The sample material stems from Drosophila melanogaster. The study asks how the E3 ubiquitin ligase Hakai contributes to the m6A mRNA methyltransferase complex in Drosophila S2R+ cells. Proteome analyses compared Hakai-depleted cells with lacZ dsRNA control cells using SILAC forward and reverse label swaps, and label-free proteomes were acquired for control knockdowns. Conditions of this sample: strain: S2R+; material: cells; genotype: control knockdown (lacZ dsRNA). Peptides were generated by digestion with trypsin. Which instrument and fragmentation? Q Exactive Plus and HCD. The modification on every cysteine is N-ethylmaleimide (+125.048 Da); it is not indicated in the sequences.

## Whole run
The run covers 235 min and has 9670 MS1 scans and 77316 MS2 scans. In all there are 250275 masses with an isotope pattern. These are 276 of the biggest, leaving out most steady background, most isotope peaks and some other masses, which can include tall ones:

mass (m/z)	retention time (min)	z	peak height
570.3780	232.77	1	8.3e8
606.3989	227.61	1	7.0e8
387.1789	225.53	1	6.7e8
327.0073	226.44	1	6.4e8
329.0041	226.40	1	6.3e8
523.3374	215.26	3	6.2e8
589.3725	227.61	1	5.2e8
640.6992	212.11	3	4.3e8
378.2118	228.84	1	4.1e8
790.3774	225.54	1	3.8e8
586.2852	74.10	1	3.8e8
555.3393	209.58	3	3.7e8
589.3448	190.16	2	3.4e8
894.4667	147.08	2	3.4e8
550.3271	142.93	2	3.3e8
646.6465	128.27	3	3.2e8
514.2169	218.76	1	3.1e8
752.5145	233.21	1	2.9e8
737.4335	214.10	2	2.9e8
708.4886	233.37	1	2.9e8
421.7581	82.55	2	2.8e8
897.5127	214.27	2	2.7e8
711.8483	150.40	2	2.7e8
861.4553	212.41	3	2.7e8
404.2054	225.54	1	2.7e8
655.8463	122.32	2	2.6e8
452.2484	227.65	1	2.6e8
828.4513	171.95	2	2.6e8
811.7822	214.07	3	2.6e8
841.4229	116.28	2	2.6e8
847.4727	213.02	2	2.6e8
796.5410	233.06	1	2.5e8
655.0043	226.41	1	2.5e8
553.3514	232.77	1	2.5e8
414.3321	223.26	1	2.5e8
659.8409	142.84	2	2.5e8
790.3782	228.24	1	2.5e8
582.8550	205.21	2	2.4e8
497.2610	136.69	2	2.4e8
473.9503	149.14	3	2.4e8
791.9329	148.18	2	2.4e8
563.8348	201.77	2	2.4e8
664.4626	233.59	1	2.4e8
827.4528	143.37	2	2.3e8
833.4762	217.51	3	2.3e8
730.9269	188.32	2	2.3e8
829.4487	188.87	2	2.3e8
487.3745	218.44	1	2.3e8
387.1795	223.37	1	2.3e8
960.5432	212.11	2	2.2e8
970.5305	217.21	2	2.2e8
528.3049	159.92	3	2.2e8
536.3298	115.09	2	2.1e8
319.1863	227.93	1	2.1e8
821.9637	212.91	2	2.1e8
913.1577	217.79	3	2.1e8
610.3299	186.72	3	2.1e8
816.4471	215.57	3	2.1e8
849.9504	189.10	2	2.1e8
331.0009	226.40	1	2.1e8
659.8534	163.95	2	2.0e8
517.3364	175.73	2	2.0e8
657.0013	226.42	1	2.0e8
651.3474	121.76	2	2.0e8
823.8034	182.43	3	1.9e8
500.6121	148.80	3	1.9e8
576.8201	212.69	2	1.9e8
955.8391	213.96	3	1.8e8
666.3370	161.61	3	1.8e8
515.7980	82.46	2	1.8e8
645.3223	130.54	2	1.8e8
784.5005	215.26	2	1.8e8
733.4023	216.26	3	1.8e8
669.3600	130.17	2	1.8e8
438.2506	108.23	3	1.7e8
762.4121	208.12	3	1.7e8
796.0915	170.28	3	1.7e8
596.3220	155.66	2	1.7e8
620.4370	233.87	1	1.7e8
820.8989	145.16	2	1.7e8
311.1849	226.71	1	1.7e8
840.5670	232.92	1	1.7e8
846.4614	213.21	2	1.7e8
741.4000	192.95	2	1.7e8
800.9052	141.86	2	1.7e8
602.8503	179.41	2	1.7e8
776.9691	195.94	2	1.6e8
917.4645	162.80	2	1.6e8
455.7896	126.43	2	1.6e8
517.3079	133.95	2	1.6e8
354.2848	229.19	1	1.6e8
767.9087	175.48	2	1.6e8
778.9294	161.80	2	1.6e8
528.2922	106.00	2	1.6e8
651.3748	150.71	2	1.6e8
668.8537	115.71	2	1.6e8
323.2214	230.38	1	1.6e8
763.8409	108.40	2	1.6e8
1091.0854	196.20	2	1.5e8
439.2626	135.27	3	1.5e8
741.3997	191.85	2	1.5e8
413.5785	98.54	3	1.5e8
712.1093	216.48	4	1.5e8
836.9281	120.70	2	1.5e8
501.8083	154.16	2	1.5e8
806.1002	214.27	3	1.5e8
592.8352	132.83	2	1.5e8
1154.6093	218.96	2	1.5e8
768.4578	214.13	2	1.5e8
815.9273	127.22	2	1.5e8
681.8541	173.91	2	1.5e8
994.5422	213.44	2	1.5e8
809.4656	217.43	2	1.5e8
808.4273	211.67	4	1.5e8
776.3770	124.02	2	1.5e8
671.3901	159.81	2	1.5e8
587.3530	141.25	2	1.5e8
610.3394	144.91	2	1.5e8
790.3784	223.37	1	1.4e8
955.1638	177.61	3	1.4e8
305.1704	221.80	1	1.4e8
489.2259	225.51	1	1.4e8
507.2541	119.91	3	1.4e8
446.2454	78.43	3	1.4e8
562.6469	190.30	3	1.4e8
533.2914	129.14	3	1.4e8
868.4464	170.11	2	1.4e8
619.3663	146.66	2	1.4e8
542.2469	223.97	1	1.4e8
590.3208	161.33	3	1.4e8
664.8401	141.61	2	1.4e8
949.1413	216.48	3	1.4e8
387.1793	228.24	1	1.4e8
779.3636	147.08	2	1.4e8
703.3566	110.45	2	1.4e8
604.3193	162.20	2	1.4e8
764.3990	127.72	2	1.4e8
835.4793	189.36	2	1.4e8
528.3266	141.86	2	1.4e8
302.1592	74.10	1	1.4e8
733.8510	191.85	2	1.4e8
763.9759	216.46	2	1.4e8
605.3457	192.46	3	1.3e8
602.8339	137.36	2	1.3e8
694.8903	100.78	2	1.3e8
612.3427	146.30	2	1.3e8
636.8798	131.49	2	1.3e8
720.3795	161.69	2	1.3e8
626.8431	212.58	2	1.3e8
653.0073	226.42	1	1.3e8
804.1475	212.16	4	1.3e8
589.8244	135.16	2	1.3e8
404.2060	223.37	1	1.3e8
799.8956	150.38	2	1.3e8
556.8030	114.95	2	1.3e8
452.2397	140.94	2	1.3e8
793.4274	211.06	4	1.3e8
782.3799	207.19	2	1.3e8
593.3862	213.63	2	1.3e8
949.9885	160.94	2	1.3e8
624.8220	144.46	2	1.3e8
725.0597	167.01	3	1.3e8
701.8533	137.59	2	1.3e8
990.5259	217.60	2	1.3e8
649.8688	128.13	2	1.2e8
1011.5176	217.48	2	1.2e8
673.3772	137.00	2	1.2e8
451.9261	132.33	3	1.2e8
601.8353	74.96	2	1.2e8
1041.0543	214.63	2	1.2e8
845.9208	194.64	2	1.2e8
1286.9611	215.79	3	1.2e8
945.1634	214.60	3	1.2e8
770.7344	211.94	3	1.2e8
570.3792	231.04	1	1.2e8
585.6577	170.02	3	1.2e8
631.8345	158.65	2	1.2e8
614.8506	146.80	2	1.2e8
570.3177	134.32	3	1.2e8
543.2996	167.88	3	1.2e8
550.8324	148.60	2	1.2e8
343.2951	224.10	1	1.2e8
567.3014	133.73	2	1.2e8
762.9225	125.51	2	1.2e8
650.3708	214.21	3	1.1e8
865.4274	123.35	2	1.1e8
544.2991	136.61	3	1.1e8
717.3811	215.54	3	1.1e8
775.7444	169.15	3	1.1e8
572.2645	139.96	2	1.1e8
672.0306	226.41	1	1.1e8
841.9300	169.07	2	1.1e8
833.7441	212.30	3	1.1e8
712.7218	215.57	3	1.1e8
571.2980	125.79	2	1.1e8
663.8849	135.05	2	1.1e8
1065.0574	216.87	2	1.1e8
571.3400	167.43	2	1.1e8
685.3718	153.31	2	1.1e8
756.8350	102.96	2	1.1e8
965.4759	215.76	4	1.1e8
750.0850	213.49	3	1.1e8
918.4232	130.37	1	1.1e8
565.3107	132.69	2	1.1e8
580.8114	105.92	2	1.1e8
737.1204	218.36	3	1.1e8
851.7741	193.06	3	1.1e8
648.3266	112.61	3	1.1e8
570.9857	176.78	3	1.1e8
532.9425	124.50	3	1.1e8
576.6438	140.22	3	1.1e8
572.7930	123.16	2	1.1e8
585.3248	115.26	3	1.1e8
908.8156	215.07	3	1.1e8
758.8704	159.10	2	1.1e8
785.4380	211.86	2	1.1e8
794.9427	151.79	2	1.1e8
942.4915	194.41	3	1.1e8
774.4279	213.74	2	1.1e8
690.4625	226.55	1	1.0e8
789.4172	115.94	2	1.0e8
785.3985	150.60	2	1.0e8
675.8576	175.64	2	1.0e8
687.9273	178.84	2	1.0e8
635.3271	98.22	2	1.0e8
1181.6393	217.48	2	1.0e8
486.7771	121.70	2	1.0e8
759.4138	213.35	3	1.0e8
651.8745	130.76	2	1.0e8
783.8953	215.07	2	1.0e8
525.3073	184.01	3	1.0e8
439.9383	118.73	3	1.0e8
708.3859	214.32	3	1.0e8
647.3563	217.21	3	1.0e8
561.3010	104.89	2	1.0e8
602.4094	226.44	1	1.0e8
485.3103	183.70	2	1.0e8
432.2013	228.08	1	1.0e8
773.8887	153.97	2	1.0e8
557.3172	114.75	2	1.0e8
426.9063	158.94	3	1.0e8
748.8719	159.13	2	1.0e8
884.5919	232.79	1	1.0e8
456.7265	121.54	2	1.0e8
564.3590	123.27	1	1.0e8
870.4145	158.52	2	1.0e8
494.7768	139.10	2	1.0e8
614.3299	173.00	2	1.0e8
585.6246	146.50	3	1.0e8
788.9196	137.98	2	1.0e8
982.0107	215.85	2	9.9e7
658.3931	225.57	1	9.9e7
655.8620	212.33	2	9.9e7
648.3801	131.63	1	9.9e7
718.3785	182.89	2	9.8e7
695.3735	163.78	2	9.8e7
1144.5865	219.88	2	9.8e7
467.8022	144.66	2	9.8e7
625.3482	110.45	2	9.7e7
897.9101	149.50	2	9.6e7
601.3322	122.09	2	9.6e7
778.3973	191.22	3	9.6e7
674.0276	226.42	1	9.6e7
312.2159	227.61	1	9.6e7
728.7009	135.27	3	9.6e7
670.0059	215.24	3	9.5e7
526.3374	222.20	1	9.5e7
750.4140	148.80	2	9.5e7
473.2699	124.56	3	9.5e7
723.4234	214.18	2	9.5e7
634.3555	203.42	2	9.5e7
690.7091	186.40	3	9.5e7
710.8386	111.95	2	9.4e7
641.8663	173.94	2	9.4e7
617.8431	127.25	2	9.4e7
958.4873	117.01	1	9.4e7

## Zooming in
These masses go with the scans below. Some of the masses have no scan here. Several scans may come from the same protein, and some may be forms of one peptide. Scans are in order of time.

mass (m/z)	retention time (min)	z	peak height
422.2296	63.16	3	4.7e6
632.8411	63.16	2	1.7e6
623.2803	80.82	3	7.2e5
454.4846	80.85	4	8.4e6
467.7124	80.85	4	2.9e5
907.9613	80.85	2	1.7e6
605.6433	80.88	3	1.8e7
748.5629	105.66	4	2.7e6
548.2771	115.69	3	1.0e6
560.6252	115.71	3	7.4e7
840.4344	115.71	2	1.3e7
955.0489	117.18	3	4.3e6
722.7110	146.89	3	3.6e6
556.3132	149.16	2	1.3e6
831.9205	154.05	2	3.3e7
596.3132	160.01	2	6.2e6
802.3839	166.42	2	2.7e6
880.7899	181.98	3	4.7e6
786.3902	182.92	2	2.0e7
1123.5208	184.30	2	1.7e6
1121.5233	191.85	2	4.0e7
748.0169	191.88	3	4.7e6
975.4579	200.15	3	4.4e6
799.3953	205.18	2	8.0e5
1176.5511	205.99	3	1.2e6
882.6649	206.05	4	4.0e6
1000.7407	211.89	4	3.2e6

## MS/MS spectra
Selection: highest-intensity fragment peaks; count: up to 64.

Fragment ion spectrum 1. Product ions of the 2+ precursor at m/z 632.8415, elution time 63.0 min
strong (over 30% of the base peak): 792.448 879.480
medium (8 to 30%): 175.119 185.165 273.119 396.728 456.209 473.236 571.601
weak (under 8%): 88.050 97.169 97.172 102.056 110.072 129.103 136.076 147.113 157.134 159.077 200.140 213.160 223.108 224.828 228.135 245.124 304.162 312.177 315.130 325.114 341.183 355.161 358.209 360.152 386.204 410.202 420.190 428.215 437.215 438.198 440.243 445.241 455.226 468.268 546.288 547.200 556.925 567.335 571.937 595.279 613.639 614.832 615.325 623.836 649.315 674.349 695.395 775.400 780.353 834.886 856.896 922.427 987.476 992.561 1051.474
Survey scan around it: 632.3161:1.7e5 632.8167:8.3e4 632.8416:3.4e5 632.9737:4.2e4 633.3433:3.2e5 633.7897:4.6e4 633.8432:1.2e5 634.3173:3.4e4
Putative peptide: TGNLSPGAVGVHR
Conf.: 99%
Other possibilities: none
Protein: Ergic53, isoform A (ergic53, Q9V3A8)
Identified fragments:
mz,ion
110.072,H immonium
159.077,b2+
175.119,y1+
200.140,int. NL-CO
228.135,int. NL
245.124,a3+
273.119,b3+
312.177,y2+
358.209,a4+
386.204,b4+
396.728,y8++
440.243,y9++
445.241,a5+
455.226,b5-H2O+
456.209,b5-NH3+
468.268,y4+
473.236,b5+
567.335,y5+
623.836,precursor-H2O++
695.395,y7+
792.448,y8+
879.480,y9+
992.561,y10+

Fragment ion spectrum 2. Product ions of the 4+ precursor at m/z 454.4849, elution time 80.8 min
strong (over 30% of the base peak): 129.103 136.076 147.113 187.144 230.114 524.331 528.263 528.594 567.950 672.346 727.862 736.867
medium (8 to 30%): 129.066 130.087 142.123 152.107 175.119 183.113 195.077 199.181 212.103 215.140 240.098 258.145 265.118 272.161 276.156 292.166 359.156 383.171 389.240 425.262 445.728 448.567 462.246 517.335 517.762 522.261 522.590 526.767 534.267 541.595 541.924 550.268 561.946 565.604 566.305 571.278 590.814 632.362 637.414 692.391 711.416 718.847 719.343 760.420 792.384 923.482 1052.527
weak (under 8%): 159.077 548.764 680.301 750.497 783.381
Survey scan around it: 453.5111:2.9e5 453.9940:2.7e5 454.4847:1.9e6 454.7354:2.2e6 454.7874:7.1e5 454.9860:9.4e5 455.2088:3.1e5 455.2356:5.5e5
Putative peptide: LTQEYKEYQDKLEK
Conf.: 99%
Other possibilities: none
Protein: Ergic53, isoform A (ergic53, Q9V3A8)
Identified fragments:
mz,ion
129.103,y1-H2O+
130.087,y1-NH3+
136.076,Y immonium
147.113,y1+
187.144,a2+
212.103,int. TQ-H2O
215.140,b2+
230.114,int. TQ
258.145,y2-H2O+
276.156,y2+
292.166,int. YK
359.156,int. TQE
389.240,y3+
448.567,y10+++
462.246,y7++
517.335,y4+
517.762,y8-H2O++
526.767,y8++
534.267,y12+++
567.950,y13+++
590.814,y9++
632.362,y5+
672.346,y10++
727.862,y11-H2O++
736.867,y11++
760.420,y6+
792.384,y12-NH3++
923.482,y7+
1052.527,y8+

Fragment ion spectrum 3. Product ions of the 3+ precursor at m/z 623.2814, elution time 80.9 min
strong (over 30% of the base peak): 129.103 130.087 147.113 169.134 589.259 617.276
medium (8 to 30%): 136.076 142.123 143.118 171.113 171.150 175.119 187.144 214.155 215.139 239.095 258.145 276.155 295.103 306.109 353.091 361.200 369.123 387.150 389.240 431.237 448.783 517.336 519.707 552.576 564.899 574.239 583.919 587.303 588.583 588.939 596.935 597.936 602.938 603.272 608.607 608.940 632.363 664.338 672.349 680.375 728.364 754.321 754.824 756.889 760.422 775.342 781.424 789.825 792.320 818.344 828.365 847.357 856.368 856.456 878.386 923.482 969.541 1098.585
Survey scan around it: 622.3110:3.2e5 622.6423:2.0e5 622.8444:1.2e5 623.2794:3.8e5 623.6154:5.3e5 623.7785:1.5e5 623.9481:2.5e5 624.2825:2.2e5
Against scan 2, this peptide measures about 52.91 Da heavier. Recurring here: scan 2's y1+, y2+, y3+, y4+, y5+, y6+, y7+ and y10++.
Putative peptide: LTQEYKEYQDKLEK with an iron(III) ion in place of three protons (+52.911 Da) (unlocalised)
Conf.: 90%
Other possibilities: none
Protein: Ergic53, isoform A (ergic53, Q9V3A8)
Identified fragments:
mz,ion
129.103,y1-H2O+
130.087,y1-NH3+
136.076,Y immonium
147.113,y1+
187.144,a2+
215.139,b2+
258.145,y2-H2O+
276.155,y2+
389.240,y3+
517.336,y4+
617.276,precursor-H2O+++
632.363,y5+
672.349,y10++
754.321,y11-H2O++
754.824,y11-H2O++ 13C
760.422,y6+
818.344,y12-H2O++
923.482,y7+

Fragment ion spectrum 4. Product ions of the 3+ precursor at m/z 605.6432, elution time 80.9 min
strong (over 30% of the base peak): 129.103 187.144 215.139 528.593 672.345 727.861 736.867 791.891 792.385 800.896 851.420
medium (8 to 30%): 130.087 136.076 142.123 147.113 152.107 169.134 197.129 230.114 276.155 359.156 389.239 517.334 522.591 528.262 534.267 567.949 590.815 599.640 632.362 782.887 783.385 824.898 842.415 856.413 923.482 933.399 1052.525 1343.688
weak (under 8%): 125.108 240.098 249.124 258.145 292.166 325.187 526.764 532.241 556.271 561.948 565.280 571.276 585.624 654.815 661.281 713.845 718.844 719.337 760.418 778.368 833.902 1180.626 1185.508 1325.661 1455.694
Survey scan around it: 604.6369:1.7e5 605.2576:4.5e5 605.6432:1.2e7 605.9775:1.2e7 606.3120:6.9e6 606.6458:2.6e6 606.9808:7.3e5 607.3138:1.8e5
Same neutral mass as scan 2, in a different charge state and at about the same time. Shared peaks include that scan's y7+, y8+, y8++, y9++, y10++, y11++, y12+++ and y13+++.
Putative peptide: LTQEYKEYQDKLEK
Conf.: 99%
Other possibilities: none
Protein: Ergic53, isoform A (ergic53, Q9V3A8)
Identified fragments:
mz,ion
129.103,y1-H2O+
130.087,y1-NH3+
136.076,Y immonium
147.113,y1+
187.144,a2+
197.129,b2-H2O+
215.139,b2+
230.114,int. TQ
258.145,y2-H2O+
276.155,y2+
292.166,int. YK
325.187,b3-H2O+
359.156,int. TQE
389.239,y3+
517.334,y4+
526.764,y8++
534.267,y12+++
567.949,y13+++
590.815,y9++
599.640,precursor-H2O+++
632.362,y5+
672.345,y10++
713.845,b11++
727.861,y11-H2O++
736.867,y11++
760.418,y6+
791.891,y12-H2O++
792.385,y12-NH3++
800.896,y12++
842.415,y13-H2O++
851.420,y13++
923.482,y7+
1052.525,y8+
1180.626,y9+
1343.688,y10+
1455.694,y11-NH3+

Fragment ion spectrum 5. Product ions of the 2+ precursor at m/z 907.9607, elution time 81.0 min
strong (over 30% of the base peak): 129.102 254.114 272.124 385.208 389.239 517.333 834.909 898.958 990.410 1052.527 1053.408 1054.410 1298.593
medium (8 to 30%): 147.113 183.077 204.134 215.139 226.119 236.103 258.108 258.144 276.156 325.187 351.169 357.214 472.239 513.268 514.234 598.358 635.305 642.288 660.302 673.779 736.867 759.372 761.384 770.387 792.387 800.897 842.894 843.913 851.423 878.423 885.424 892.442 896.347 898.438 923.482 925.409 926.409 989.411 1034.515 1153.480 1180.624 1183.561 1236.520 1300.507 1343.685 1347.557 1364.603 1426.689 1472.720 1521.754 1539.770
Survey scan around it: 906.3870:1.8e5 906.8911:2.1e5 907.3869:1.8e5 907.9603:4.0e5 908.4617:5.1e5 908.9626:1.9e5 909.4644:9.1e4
Same neutral mass as scan 4, at another charge and at about the same time. The peaks in common include scan 4's y4+, y7+, y8+, y9+, y10+, y11++, y12++ and y13++.
Putative peptide: LTQEYKEYQDKLEK
Conf.: 99%
Other possibilities: none
Protein: Ergic53, isoform A (ergic53, Q9V3A8)
Identified fragments:
mz,ion
129.102,y1-H2O+
147.113,y1+
215.139,b2+
258.108,int. QE
258.144,y2-H2O+
276.156,y2+
325.187,b3-H2O+
357.214,int. DKL
389.239,y3+
472.239,b4+
517.333,y4+
635.305,b5+
736.867,y11++
761.384,b12-H2O++
770.387,b12++
792.387,y12-NH3++
800.897,y12++
834.909,b13++
851.423,y13++
892.442,b7+
898.958,precursor-H2O++
923.482,y7+
1034.515,y8-H2O+
1052.527,y8+
1180.624,y9+
1183.561,b9+
1298.593,b10+
1343.685,y10+
1426.689,b11+
1472.720,y11+
1521.754,b12-H2O+
1539.770,b12+

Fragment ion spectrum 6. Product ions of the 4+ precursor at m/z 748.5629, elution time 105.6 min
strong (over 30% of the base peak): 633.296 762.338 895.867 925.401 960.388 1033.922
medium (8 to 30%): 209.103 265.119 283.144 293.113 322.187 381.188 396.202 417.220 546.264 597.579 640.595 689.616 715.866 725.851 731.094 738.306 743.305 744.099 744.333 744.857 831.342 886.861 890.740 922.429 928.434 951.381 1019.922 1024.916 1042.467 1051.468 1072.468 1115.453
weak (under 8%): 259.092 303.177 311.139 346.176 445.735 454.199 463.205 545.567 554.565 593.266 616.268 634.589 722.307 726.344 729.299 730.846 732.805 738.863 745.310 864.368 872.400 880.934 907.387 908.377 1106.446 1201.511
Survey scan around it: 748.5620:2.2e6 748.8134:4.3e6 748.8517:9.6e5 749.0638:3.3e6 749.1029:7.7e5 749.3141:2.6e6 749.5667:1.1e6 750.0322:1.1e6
Putative peptide: KDHPDEHKDEEDWEEFYESENQR
Conf.: 99%
Other possibilities: none
Protein: Ergic53, isoform A (ergic53, Q9V3A8)
Identified fragments:
mz,ion
259.092,int. EE
265.119,y4-NH3++
283.144,int. FY-CO
293.113,int. YE
303.177,y2+
311.139,int. FY
381.188,b3+
417.220,y3+
454.199,b11+++
463.205,y7++
546.264,y4+
554.565,b13+++
593.266,b5+
597.579,b14+++
616.268,b10++
633.296,y5+
640.595,b15+++
689.616,b16+++
722.307,b6+
729.299,b12-H2O++
738.306,b12++
744.333,y6-H2O+
745.310,y6-NH3+
762.338,y6+
831.342,b13++
886.861,b14-H2O++
895.867,b14++
907.387,y7-H2O+
908.377,y7-NH3+
925.401,y7+
951.381,b15-H2O++
960.388,b15++
1024.916,b16-H2O++
1033.922,b16++
1072.468,y8+
1106.446,b17-H2O++
1115.453,b17++
1201.511,y9+

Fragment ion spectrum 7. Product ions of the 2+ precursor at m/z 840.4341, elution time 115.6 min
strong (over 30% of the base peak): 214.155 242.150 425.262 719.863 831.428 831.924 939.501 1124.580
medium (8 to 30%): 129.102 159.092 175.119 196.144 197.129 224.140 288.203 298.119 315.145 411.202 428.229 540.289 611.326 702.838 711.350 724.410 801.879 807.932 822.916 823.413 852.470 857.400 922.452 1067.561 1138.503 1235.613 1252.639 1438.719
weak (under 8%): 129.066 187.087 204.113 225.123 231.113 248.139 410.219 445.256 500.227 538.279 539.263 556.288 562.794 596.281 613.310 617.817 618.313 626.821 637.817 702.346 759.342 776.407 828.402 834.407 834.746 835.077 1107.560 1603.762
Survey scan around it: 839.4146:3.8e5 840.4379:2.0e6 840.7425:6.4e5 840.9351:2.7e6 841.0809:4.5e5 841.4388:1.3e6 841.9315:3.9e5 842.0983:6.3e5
Putative peptide: QIWQGQSQIADHLR
Conf.: 99%
Other possibilities: none
Protein: Ergic53, isoform A (ergic53, Q9V3A8)
Identified fragments:
mz,ion
159.092,W immonium
175.119,y1+
214.155,a2+
224.140,b2-H2O+
225.123,b2-NH3+
242.150,b2+
288.203,y2+
315.145,int. WQ
410.219,b3-H2O+
411.202,b3-NH3+
425.262,y3+
428.229,b3+
500.227,int. WQGQ
538.279,b4-H2O+
539.263,b4-NH3+
540.289,y4+
556.288,b4+
562.794,y10++
596.281,b5-NH3+
611.326,y5+
613.310,b5+
617.817,y11-H2O++
618.313,y11-NH3++
626.821,y11++
711.350,y12-NH3++
719.863,y12++
724.410,y6+
776.407,y13++
828.402,b7+
831.428,precursor-H2O++
831.924,precursor-NH3++
852.470,y7+
939.501,y8+
1067.561,y9+
1107.560,y10-NH3+
1124.580,y10+
1235.613,y11-NH3+
1252.639,y11+
1438.719,y12+

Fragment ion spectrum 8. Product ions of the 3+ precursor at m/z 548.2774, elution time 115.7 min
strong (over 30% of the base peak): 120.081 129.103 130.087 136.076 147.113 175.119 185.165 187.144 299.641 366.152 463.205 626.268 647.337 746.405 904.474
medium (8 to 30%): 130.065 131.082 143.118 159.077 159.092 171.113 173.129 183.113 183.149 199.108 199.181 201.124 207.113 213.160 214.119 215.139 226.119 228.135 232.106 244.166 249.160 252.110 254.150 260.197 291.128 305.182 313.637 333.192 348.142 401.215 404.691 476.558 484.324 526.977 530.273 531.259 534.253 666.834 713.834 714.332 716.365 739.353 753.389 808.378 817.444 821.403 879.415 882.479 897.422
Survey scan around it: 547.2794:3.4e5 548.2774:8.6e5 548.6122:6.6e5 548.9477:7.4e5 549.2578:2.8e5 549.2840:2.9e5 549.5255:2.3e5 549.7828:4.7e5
Putative peptide: HNNPYISAVLNDGTK
Conf.: 99%
Other possibilities: none
Protein: Ergic53, isoform A (ergic53, Q9V3A8)
Identified fragments:
mz,ion
129.103,y1-H2O+
130.087,y1-NH3+
131.082,int. SA-CO
136.076,Y immonium
143.118,int. AV-CO
147.113,y1+
159.077,int. SA
171.113,int. AV
173.129,int. IS-CO
183.113,int. IS-H2O
185.165,int. VL-CO
201.124,int. IS
213.160,int. VL
228.135,int. LN
232.106,b4++
252.110,b2+
305.182,y3+
313.637,b5++
348.142,b3-H2O+
366.152,b3+
404.691,b7-H2O++
463.205,b4+
534.253,y5+
626.268,b5+
647.337,y6+
739.353,b6+
746.405,y7+
753.389,y14++
808.378,b7-H2O+
817.444,y8+
879.415,b8-H2O+
897.422,b8+
904.474,y9+

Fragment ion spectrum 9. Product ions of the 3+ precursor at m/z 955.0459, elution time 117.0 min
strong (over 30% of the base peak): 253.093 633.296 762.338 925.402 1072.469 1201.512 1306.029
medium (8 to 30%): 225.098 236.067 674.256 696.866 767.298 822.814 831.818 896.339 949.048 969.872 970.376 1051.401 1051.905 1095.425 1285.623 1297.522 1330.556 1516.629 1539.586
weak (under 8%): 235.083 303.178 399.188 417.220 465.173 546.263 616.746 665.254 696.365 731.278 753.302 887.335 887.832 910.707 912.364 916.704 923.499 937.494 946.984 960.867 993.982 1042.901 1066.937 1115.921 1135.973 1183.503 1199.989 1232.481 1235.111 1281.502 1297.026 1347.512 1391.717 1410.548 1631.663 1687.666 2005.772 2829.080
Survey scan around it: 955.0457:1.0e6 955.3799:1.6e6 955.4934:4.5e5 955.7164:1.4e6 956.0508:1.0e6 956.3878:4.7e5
Compared with scan 6, this peptide measures about 128.11 Da lighter. Recurring here: scan 6's y2+, y3+, y4+, y5+, y6+, y7+, y8+ and y9+. Moved by the same mass, divided by the ion's charge: scan 6's b12++ to 674.256 (b11++ here), b13++ to 767.298 (b12++ here), b14++ to 831.818 (b13++ here), b15++ to 896.339 (b14++ here), b16++ to 969.872 (b15++ here).
Putative peptide: DHPDEHKDEEDWEEFYESENQR
Conf.: 99%
Other possibilities: none
Protein: Ergic53, isoform A (ergic53, Q9V3A8)
Identified fragments:
mz,ion
225.098,a2+
235.083,b2-H2O+
253.093,b2+
303.178,y2+
417.220,y3+
465.173,b4+
546.263,y4+
616.746,b10++
633.296,y5+
665.254,b11-H2O++
674.256,b11++
731.278,b6+
762.338,y6+
767.298,b12++
822.814,b13-H2O++
831.818,b13++
887.335,b14-H2O++
887.832,b14-NH3++
896.339,b14++
916.704,y21+++
925.402,y7+
949.048,precursor-H2O+++
960.867,b15-H2O++
969.872,b15++
970.376,b15++ 13C
1042.901,b16-NH3++
1051.401,b16++
1051.905,b16++ 13C
1066.937,y16++
1072.469,y8+
1115.921,b17++
1183.503,y9-H2O+
1199.989,y18++
1201.512,y9+
1232.481,b10+
1297.026,y20-H2O++
1297.522,y20-NH3++
1306.029,y20++
1330.556,y10+
1347.512,b11+
1516.629,y11+
1631.663,y12+

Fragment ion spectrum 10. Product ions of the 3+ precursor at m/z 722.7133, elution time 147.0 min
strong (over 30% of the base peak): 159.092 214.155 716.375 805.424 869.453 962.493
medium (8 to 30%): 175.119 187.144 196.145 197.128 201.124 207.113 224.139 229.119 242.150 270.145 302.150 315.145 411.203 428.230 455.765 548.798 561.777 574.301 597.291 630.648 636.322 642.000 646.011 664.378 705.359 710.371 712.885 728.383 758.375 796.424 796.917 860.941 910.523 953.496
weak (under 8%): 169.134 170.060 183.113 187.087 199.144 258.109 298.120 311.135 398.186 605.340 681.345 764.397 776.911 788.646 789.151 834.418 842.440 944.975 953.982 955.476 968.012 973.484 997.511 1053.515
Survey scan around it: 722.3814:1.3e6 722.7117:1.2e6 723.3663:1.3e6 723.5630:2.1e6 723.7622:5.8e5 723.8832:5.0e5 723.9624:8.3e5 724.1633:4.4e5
Putative peptide: QIWQGQSQIADHLRELSR selected as M+1
Conf.: 99%
Other possibilities: none
Protein: Ergic53, isoform A (ergic53, Q9V3A8)
Identified fragments:
mz,ion
159.092,W immonium
175.119,y1+
183.113,int. LS-H2O
201.124,int. LS
214.155,a2+
224.139,b2-H2O+
242.150,b2+
315.145,int. WQ
411.203,b3-NH3+
428.230,b3+
455.765,y7++
548.798,y9++
605.340,y10++
642.000,y16+++
712.885,y12++
716.375,precursor-H2O+++
776.911,y13++
796.424,y14-H2O++
796.917,y14-NH3++
805.424,y14++
860.941,y15-NH3++
869.453,y15++
910.523,y7+
953.496,y16-H2O++
953.982,y16-NH3++
962.493,y16++

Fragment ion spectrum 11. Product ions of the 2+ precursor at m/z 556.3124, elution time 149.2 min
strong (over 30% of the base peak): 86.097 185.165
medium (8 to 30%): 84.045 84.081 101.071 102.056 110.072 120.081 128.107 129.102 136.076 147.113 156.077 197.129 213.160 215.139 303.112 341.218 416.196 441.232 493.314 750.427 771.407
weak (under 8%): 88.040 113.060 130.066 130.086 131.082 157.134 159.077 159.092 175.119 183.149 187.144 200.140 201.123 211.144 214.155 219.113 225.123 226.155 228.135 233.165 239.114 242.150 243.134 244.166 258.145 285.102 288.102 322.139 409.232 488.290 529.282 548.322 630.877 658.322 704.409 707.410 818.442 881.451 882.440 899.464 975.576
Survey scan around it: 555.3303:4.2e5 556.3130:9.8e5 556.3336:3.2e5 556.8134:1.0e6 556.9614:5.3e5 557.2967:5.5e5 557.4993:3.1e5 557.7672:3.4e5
Putative peptide: LVQLEILM[+15.9949]H
Conf.: 99%
Other possibilities: none
Protein: Nuclear pore complex protein Nup93-1 (Nup93-1, Q9XZ06)
Identified fragments:
mz,ion
84.045,E-H2O immonium
86.097,L/I immonium
101.071,Q immonium
102.056,E immonium
110.072,H immonium
156.077,y1+
185.165,a2+
200.140,int. VQ-CO
213.160,b2+
214.155,int. QL-CO
215.139,int. LE-CO
225.123,int. LE-H2O
228.135,int. VQ
239.114,y2-CH4SO+
242.150,int. QL
243.134,int. LE
285.102,y2-H2O+
303.112,y2+
341.218,b3+
416.196,y3+
441.232,y7-H2O++
529.282,y4+
658.322,y5+
707.410,y6-CH4SO+
771.407,y6+
881.451,y7-H2O+
882.440,y7-NH3+
899.464,y7+

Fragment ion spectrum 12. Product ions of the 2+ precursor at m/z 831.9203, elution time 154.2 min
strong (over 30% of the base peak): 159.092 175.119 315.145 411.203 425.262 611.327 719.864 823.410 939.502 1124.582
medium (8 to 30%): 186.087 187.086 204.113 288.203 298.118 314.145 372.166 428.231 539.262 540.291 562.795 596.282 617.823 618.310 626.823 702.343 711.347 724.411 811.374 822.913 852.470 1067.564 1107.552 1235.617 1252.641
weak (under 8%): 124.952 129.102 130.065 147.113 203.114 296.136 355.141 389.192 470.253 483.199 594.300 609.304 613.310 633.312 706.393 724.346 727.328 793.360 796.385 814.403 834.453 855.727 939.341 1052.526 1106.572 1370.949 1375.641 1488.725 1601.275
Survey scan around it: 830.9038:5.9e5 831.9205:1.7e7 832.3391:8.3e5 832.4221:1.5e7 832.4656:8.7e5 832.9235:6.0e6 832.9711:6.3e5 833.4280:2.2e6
Compared with scan 7, the neutral mass is about 17.03 Da lighter. Recurring here: that scan's y7+, y8+, y9+, y10+, y10++, y11+, y11++ and y12++. Moved by the same mass: that scan's b3+ to 411.203, b4+ to 539.262, b5+ to 596.282, b7+ to 811.374.
Putative peptide: [-17.0265]-QIWQGQSQIADHLR
Conf.: 99%
Other possibilities: none
Protein: Ergic53, isoform A (ergic53, Q9V3A8)
Identified fragments:
mz,ion
159.092,W immonium
175.119,y1+
186.087,int. QG
288.203,y2+
314.145,int. QGQ
315.145,int. WQ
372.166,int. WQG
411.203,b3+
425.262,y3+
428.231,int. IWQ
470.253,y8++
539.262,b4+
540.291,y4+
562.795,y10++
594.300,y5-NH3+
596.282,b5+
611.327,y5+
617.823,y11-H2O++
618.310,y11-NH3++
626.823,y11++
711.347,y12-NH3++
719.864,y12++
724.346,b6+
724.411,y6+
793.360,b7-H2O+
811.374,b7+
822.913,precursor-H2O++
823.410,precursor-NH3++
834.453,y7-H2O+
852.470,y7+
939.502,y8+
1052.526,b9+
1067.564,y9+
1106.572,y10-H2O+
1107.552,y10-NH3+
1124.582,y10+
1235.617,y11-NH3+
1252.641,y11+
1375.641,b12+
1488.725,b13+

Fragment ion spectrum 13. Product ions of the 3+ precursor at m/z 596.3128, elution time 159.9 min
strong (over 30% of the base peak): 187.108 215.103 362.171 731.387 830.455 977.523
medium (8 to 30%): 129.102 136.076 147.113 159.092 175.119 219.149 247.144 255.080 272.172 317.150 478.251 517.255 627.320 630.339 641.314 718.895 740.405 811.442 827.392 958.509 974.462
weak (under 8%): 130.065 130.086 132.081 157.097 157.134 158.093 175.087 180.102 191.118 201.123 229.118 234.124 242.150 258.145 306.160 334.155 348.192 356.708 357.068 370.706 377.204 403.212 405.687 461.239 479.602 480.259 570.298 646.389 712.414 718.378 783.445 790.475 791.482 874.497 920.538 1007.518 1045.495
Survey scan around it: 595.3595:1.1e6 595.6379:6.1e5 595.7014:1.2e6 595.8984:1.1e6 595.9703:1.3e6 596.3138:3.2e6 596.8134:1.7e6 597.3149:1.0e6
Putative peptide: GRIGADGLAFWYTTEK selected as M+2
Conf.: 90%
Other possibilities: none
Protein: Ergic53, isoform A (ergic53, Q9V3A8)
Identified fragments:
mz,ion
129.102,y1-H2O+
130.086,y1-NH3+
136.076,Y immonium
147.113,y1+
159.092,W immonium
180.102,y3-H2O++
242.150,int. IGA
258.145,y2-H2O+
370.706,b8++
377.204,y3+
405.687,y6-NH3++
478.251,y4+
570.298,b6+
627.320,b7+
641.314,y5+
712.414,a8+
740.405,b8+
783.445,a9+
811.442,b9+
827.392,y6+
958.509,b10+
974.462,y7+
1045.495,y8+

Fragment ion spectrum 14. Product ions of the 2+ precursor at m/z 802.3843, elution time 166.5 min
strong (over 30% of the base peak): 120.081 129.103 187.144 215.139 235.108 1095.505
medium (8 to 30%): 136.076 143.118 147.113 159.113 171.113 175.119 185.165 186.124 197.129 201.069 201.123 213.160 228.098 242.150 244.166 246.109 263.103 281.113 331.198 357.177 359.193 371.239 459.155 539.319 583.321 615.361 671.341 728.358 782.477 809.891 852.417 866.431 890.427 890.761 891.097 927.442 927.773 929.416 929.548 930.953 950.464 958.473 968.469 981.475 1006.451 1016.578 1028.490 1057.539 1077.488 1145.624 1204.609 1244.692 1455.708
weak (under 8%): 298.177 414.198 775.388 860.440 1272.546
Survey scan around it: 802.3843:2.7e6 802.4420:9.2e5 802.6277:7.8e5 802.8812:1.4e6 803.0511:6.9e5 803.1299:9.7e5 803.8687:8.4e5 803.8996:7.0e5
Putative peptide: IGADGLAFW[+31.9898]YTTEK
Conf.: 70%
Other possibilities: none
Protein: Ergic53, isoform A (ergic53, Q9V3A8), if the peptide is right
Identified fragments:
mz,ion
120.081,F immonium
129.103,y1-H2O+
136.076,Y immonium
143.118,a2+
147.113,y1+
171.113,b2+
242.150,b3+
357.177,b4+
359.193,y3-H2O+
414.198,b5+
1006.451,y7+
1077.488,y8+

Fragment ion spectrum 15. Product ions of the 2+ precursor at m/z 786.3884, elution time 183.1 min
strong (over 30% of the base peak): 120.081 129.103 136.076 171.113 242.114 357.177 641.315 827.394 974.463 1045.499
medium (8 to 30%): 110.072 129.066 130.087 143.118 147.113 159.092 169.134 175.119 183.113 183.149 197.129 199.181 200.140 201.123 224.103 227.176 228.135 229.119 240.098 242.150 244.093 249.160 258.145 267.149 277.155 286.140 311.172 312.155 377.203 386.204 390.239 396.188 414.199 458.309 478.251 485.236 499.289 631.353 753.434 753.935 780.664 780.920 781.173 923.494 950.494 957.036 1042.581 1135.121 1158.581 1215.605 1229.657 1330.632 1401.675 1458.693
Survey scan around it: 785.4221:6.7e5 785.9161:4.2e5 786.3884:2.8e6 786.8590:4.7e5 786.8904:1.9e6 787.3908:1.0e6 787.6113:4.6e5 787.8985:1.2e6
Putative peptide: IGADGLAFWYTTEK
Conf.: 99%
Other possibilities: none
Protein: Ergic53, isoform A (ergic53, Q9V3A8)
Identified fragments:
mz,ion
120.081,F immonium
129.066,int. GA
129.103,y1-H2O+
130.087,y1-NH3+
136.076,Y immonium
143.118,a2+
147.113,y1+
159.092,W immonium
171.113,b2+
242.150,b3+
244.093,int. GAD
258.145,y2-H2O+
286.140,int. DGL
357.177,b4+
377.203,y3+
386.204,a5+
396.188,b5-H2O+
414.199,b5+
478.251,y4+
641.315,y5+
827.394,y6+
974.463,y7+
1045.499,y8+
1158.581,y9+
1215.605,y10+
1330.632,y11+
1401.675,y12+
1458.693,y13+

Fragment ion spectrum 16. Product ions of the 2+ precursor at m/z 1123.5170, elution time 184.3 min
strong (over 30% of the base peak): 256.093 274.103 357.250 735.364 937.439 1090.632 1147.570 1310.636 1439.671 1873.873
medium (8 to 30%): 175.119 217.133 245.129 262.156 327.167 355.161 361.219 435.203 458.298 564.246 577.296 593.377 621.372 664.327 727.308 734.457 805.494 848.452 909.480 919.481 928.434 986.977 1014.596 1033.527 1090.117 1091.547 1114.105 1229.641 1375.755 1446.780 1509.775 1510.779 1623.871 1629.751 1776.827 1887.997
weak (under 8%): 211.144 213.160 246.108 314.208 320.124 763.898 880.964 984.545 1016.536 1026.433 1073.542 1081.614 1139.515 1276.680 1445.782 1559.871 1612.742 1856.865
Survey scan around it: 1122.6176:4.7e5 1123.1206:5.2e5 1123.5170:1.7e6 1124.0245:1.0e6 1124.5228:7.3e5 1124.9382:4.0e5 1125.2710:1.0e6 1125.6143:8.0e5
Putative peptide: DGTVPFW[+3.9949]EYGGNAIASSESVR
Conf.: 90%
Other possibilities: none
Protein: Ergic53, isoform A (ergic53, Q9V3A8)
Identified fragments:
mz,ion
175.119,y1+
217.133,int. PF-CO
245.129,int. PF
246.108,a3+
256.093,b3-H2O+
274.103,b3+
320.124,int. W[+3.9949]E
355.161,b4-H2O+
361.219,y3+
435.203,int. PFW[+3.9949]
564.246,int. PFW[+3.9949]E
577.296,y5+
664.327,y6+
727.308,int. PFW[+3.9949]EY
735.364,y7+
848.452,y8+
919.481,y9+
928.434,y17-H2O++
937.439,y17++
986.977,y18++
1033.527,y10+
1147.570,y12+
1310.636,y13+
1439.671,y14+
1629.751,y15+
1776.827,y16+
1873.873,y17+

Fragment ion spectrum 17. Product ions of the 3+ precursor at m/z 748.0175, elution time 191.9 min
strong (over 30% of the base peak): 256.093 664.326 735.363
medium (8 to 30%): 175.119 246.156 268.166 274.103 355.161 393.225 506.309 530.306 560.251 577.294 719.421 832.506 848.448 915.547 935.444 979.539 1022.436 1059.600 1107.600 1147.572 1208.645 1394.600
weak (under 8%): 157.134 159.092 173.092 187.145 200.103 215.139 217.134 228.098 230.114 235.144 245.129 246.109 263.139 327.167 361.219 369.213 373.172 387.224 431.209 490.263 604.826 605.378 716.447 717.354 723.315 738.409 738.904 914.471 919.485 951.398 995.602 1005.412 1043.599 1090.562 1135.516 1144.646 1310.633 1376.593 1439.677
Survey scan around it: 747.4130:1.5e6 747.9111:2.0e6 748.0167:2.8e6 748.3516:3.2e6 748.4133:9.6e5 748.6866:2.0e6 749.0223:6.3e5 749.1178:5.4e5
Compared with scan 16, this peptide measures about 3.99 Da lighter. Shared peaks include scan 16's y5+, y6+, y7+, y8+, y9+, y12+, y13+ and y14+. Moved by the same mass, divided by the ion's charge: scan 16's y17++ to 935.444.
Putative peptide: DGTVPFWEYGGNAIASSESVR
Conf.: 99%
Other possibilities: none
Protein: Ergic53, isoform A (ergic53, Q9V3A8)
Identified fragments:
mz,ion
159.092,W immonium
175.119,y1+
217.134,int. PF-CO
245.129,int. PF
246.109,a3+
256.093,b3-H2O+
274.103,b3+
355.161,b4-H2O+
361.219,y3+
373.172,b4+
431.209,int. PFW
490.263,y4+
560.251,int. PFWE
577.294,y5+
664.326,y6+
717.354,y7-H2O+
723.315,int. PFWEY
735.363,y7+
848.448,y8+
919.485,y9+
935.444,y17++
1147.572,y12+
1310.633,y13+
1376.593,b13-H2O+
1394.600,b13+
1439.677,y14+
Probable co-eluting peptide: ATLTQM[+15.9949]LNVIFAR, 2+, precursor 747.41. Ions: b2+ 173.092, y2+ 246.156, b4+ 387.224, y3+ 393.225, y4+ 506.309, y5+ 605.378, y6+ 719.421, y7+ 832.506, y8+ 979.539, y9+ 1107.600, y10+ 1208.645

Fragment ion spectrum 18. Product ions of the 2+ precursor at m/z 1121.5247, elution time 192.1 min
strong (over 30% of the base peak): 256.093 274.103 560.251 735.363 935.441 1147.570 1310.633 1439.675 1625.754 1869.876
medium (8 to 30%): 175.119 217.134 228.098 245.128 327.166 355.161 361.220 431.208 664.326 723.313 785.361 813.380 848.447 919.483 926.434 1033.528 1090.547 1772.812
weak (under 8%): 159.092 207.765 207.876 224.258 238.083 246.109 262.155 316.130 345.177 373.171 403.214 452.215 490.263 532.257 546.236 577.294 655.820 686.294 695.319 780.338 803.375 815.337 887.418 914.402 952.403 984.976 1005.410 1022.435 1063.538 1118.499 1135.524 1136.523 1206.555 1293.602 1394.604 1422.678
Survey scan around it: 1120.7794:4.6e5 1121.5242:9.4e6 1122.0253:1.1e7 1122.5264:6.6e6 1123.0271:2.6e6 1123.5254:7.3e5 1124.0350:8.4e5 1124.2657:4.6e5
Same neutral mass as scan 17, in a different charge state and at about the same time. Recurring here: scan 17's y6+, y7+, y8+, y9+, y12+, y13+, y14+ and y17++.
Putative peptide: DGTVPFWEYGGNAIASSESVR
Conf.: 99%
Other possibilities: none
Protein: Ergic53, isoform A (ergic53, Q9V3A8)
Identified fragments:
mz,ion
159.092,W immonium
175.119,y1+
217.134,int. PF-CO
245.128,int. PF
246.109,a3+
256.093,b3-H2O+
274.103,b3+
316.130,int. WE
345.177,a4+
355.161,b4-H2O+
361.220,y3+
373.171,b4+
431.208,int. PFW
452.215,b5-H2O+
490.263,y4+
560.251,int. PFWE
577.294,y5+
655.820,y13++
664.326,y6+
723.313,int. PFWEY
735.363,y7+
780.338,int. PFWEYG
785.361,b7-H2O+
803.375,b7+
813.380,y15++
848.447,y8+
914.402,b8-H2O+
919.483,y9+
926.434,y17-H2O++
935.441,y17++
984.976,y18++
1033.528,y10+
1090.547,y11+
1147.570,y12+
1293.602,y13-NH3+
1310.633,y13+
1394.604,b13+
1439.675,y14+
1625.754,y15+
1772.812,y16+
1869.876,y17+

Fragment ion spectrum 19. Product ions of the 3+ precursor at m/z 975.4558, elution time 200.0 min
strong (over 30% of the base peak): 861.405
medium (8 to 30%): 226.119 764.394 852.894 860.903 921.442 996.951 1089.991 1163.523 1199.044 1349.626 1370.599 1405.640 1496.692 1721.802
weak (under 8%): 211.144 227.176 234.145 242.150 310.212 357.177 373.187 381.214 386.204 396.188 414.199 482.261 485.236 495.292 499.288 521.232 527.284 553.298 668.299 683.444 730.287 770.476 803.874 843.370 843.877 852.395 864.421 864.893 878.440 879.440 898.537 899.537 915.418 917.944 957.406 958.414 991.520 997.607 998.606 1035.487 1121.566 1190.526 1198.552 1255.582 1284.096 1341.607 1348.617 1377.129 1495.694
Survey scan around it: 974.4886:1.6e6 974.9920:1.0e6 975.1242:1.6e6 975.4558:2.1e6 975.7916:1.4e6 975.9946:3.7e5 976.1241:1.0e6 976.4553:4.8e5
Putative peptide: IGADGLAFWYTTEKGDYNGPVFGSSDR selected as M+1
Conf.: 99%
Other possibilities: none
Protein: Ergic53, isoform A (ergic53, Q9V3A8)
Identified fragments:
mz,ion
242.150,b3+
357.177,b4+
386.204,a5+
396.188,b5-H2O+
414.199,b5+
499.288,a6+
521.232,y5+
527.284,b6+
668.299,y6+
864.421,y8+
864.893,y16++
915.418,y17++
921.442,y9+
996.951,y18++
1035.487,y10+
1089.991,y19++
1163.523,y20++
1190.526,y21-NH3++
1198.552,y11+
1199.044,y21++
1255.582,y22++
1284.096,y23++
1341.607,y24++
1370.599,y13+
1377.129,y25++
1405.640,y26++

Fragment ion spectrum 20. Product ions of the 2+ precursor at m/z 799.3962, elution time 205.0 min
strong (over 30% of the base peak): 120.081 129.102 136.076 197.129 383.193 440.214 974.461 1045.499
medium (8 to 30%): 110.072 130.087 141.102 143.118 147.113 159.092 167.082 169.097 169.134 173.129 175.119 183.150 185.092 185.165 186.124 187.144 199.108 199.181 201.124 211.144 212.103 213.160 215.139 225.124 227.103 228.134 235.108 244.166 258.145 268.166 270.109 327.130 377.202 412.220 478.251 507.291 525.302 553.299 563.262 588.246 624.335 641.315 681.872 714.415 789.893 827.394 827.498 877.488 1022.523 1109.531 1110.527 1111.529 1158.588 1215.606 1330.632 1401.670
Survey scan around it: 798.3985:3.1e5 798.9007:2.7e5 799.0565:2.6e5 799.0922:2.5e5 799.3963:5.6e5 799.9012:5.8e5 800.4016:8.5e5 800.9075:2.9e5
Relative to scan 15, this peptide measures about 26.02 Da heavier. Recurring here: scan 15's y5+, y6+, y7+, y8+, y9+, y10+, y11+ and y12+. Shifted by that mass: scan 15's b2+ to 197.129, b3+ to 268.166, b4+ to 383.193, b5+ to 440.214.
Putative peptide: [+26.0157]-IGADGLAFWYTTEK
Conf.: 90%
Other possibilities: none
Protein: Ergic53, isoform A (ergic53, Q9V3A8)
Identified fragments:
mz,ion
120.081,F immonium
129.102,y1-H2O+
130.087,y1-NH3+
136.076,Y immonium
147.113,y1+
159.092,W immonium
169.134,a2+
197.129,b2+
258.145,y2-H2O+
268.166,b3+
377.202,y3+
383.193,b4+
412.220,a5+
440.214,b5+
478.251,y4+
525.302,a6+
553.299,b6+
624.335,b7+
641.315,y5+
827.394,y6+
974.461,y7+
1045.499,y8+
1158.588,y9+
1215.606,y10+
1330.632,y11+
1401.670,y12+

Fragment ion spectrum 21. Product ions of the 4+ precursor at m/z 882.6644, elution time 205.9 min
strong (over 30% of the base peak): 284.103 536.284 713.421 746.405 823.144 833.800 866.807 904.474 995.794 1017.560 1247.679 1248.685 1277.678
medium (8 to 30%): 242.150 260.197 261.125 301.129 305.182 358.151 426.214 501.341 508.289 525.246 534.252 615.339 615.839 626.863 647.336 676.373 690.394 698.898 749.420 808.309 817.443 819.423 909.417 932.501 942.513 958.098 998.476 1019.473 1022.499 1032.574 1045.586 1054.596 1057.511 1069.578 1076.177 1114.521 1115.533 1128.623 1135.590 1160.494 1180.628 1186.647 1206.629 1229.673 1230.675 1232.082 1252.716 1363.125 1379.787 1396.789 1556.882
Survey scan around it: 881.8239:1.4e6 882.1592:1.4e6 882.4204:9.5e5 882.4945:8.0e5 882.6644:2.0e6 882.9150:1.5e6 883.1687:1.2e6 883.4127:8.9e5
Putative peptide: WNGLAIM[+15.9949]FDSFDNDNKHNNPYISAVLNDGTK selected as M+1
Conf.: 99%
Other possibilities: none
Protein: Ergic53, isoform A (ergic53, Q9V3A8)
Identified fragments:
mz,ion
242.150,int. GLA
284.103,b2-NH3+
301.129,b2+
305.182,y3+
358.151,b3+
525.246,b5-NH3+
534.252,y5+
647.336,y6+
746.405,y7+
817.443,y8+
904.474,y9+
958.098,y25+++
995.794,y26+++
998.476,b26+++
1017.560,y10+
1019.473,y27+++
1057.511,y19++
1076.177,y29+++
1180.628,y11+
1232.082,y22++
1277.678,y12+
1363.125,y24++

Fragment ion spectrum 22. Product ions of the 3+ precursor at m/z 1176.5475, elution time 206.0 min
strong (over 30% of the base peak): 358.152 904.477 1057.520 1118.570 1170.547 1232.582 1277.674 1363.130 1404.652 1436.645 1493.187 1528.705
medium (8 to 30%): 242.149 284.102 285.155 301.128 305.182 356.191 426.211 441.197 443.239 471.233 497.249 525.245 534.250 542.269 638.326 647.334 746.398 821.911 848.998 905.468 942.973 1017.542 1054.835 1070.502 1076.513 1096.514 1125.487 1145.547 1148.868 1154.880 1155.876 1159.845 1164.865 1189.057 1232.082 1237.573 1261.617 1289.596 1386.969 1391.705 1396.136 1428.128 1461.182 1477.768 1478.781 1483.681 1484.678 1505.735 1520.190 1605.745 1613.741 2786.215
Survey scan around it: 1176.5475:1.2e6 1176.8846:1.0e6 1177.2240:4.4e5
Putative peptide: WNGLAIM[+15.9949]FDSFDNDNKHNNPYISAVLNDGTK selected as M+1
Conf.: 99%
Other possibilities: none
Protein: Ergic53, isoform A (ergic53, Q9V3A8)
Identified fragments:
mz,ion
242.149,int. GLA
284.102,b2-NH3+
285.155,int. NGL
301.128,b2+
305.182,y3+
356.191,int. NGLA
358.152,b3+
443.239,a4+
471.233,b4+
525.245,b5-NH3+
534.250,y5+
542.269,b5+
638.326,b6-NH3+
647.334,y6+
746.398,y7+
821.911,y15++
904.477,y9+
942.973,y17++
1017.542,y10+
1057.520,y19++
1125.487,b19++
1154.880,precursor-CH4SO+++
1170.547,precursor-NH3+++
1232.082,y22++
1232.582,y22++ 13C
1277.674,y12+
1289.596,y23++
1363.130,y24++
1391.705,y13+
1404.652,y25-CH4SO++
1428.128,y25-NH3++
1436.645,y25++
1461.182,y26-CH4SO++
1484.678,y26-NH3++
1493.187,y26++
1505.735,y14+
1520.190,y27-NH3++
1528.705,y27++
1613.741,y29++

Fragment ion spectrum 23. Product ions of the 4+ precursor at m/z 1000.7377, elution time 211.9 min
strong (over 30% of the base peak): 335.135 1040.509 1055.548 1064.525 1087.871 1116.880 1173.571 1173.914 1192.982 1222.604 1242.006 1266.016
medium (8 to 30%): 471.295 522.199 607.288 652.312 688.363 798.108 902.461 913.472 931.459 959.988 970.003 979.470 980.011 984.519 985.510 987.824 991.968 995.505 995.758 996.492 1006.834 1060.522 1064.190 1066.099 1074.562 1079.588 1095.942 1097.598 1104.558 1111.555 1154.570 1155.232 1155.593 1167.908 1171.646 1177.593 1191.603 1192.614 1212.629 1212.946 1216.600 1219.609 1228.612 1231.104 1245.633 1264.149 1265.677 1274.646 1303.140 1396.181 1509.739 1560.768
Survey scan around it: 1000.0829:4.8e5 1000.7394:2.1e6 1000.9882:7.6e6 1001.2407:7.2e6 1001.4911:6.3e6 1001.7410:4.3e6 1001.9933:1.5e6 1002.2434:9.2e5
Putative peptide: NGYFGISAATGGLADDHDVFHFLTTSLHAAGQVQEQPK
Conf.: 90%
Other possibilities: none
Protein: Ergic53, isoform A (ergic53, Q9V3A8)
Identified fragments:
mz,ion
335.135,b3+
522.199,b5-NH3+
652.312,b6+
913.472,y8+
984.519,y9+
987.824,y27+++
996.492,precursor-NH3++++
1006.834,y28+++
1040.509,y29+++
1055.548,y10+
1064.190,y30+++
1064.525,y30+++ 13C
1087.871,y31+++
1116.880,y32+++
1154.570,y33+++
1173.571,y34+++
1173.914,y34+++ 13C
1192.614,y11+
1222.604,y35+++
1245.633,y22++
1303.140,y23++
1396.181,y25++
1509.739,y28++

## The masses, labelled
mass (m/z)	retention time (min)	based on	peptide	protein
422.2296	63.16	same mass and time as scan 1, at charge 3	TGNLSPGAVGVHR	ergic53
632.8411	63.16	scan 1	TGNLSPGAVGVHR	ergic53
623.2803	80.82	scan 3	LTQEYKEYQDKLEK with an iron(III) ion in place of three protons (+52.911 Da) (unlocalised)	ergic53
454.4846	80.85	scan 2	LTQEYKEYQDKLEK	ergic53
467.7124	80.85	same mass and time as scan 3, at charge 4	LTQEYKEYQDKLEK + an iron(III) ion in place of three protons (+52.911 Da) (site open)	ergic53
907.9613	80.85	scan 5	LTQEYKEYQDKLEK	ergic53
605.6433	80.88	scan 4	LTQEYKEYQDKLEK	ergic53
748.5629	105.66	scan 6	KDHPDEHKDEEDWEEFYESENQR	ergic53
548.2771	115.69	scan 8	HNNPYISAVLNDGTK	ergic53
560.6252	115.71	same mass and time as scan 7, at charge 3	QIWQGQSQIADHLR	ergic53
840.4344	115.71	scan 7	QIWQGQSQIADHLR	ergic53
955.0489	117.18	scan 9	DHPDEHKDEEDWEEFYESENQR	ergic53
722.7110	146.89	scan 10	QIWQGQSQIADHLRELSR selected as M+1	ergic53
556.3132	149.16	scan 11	LVQLEILM[+15.9949]H	Nup93-1
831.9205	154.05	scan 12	[-17.0265]-QIWQGQSQIADHLR	ergic53
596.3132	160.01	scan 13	GRIGADGLAFWYTTEK selected as M+2	ergic53
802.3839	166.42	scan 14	IGADGLAFW[+31.9898]YTTEK (uncertain)	ergic53, if the peptide is right
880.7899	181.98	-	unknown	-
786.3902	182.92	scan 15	IGADGLAFWYTTEK	ergic53
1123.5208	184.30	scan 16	DGTVPFW[+3.9949]EYGGNAIASSESVR	ergic53
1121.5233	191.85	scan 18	DGTVPFWEYGGNAIASSESVR	ergic53
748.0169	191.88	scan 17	DGTVPFWEYGGNAIASSESVR	ergic53
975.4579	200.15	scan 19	IGADGLAFWYTTEKGDYNGPVFGSSDR selected as M+1	ergic53
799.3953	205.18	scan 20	[+26.0157]-IGADGLAFWYTTEK	ergic53
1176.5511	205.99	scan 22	WNGLAIM[+15.9949]FDSFDNDNKHNNPYISAVLNDGTK selected as M+1	ergic53
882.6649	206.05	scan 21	WNGLAIM[+15.9949]FDSFDNDNKHNNPYISAVLNDGTK selected as M+1	ergic53
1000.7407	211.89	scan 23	NGYFGISAATGGLADDHDVFHFLTTSLHAAGQVQEQPK	ergic53

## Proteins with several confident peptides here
- Scans 1, 2, 3, 4, 5, 6, 7, 8, 9, 10, 12, 13, 15, 16, 17, 18, 19, 20, 21, 22 and 23: 13 peptides of Ergic53, isoform A (ergic53, Q9V3A8). These scans cover residues 21-33, 50-70, 105-164, 231-268, 275-288, 295-317 and 321-338 of its 512 residues. Scan 14 may belong here too.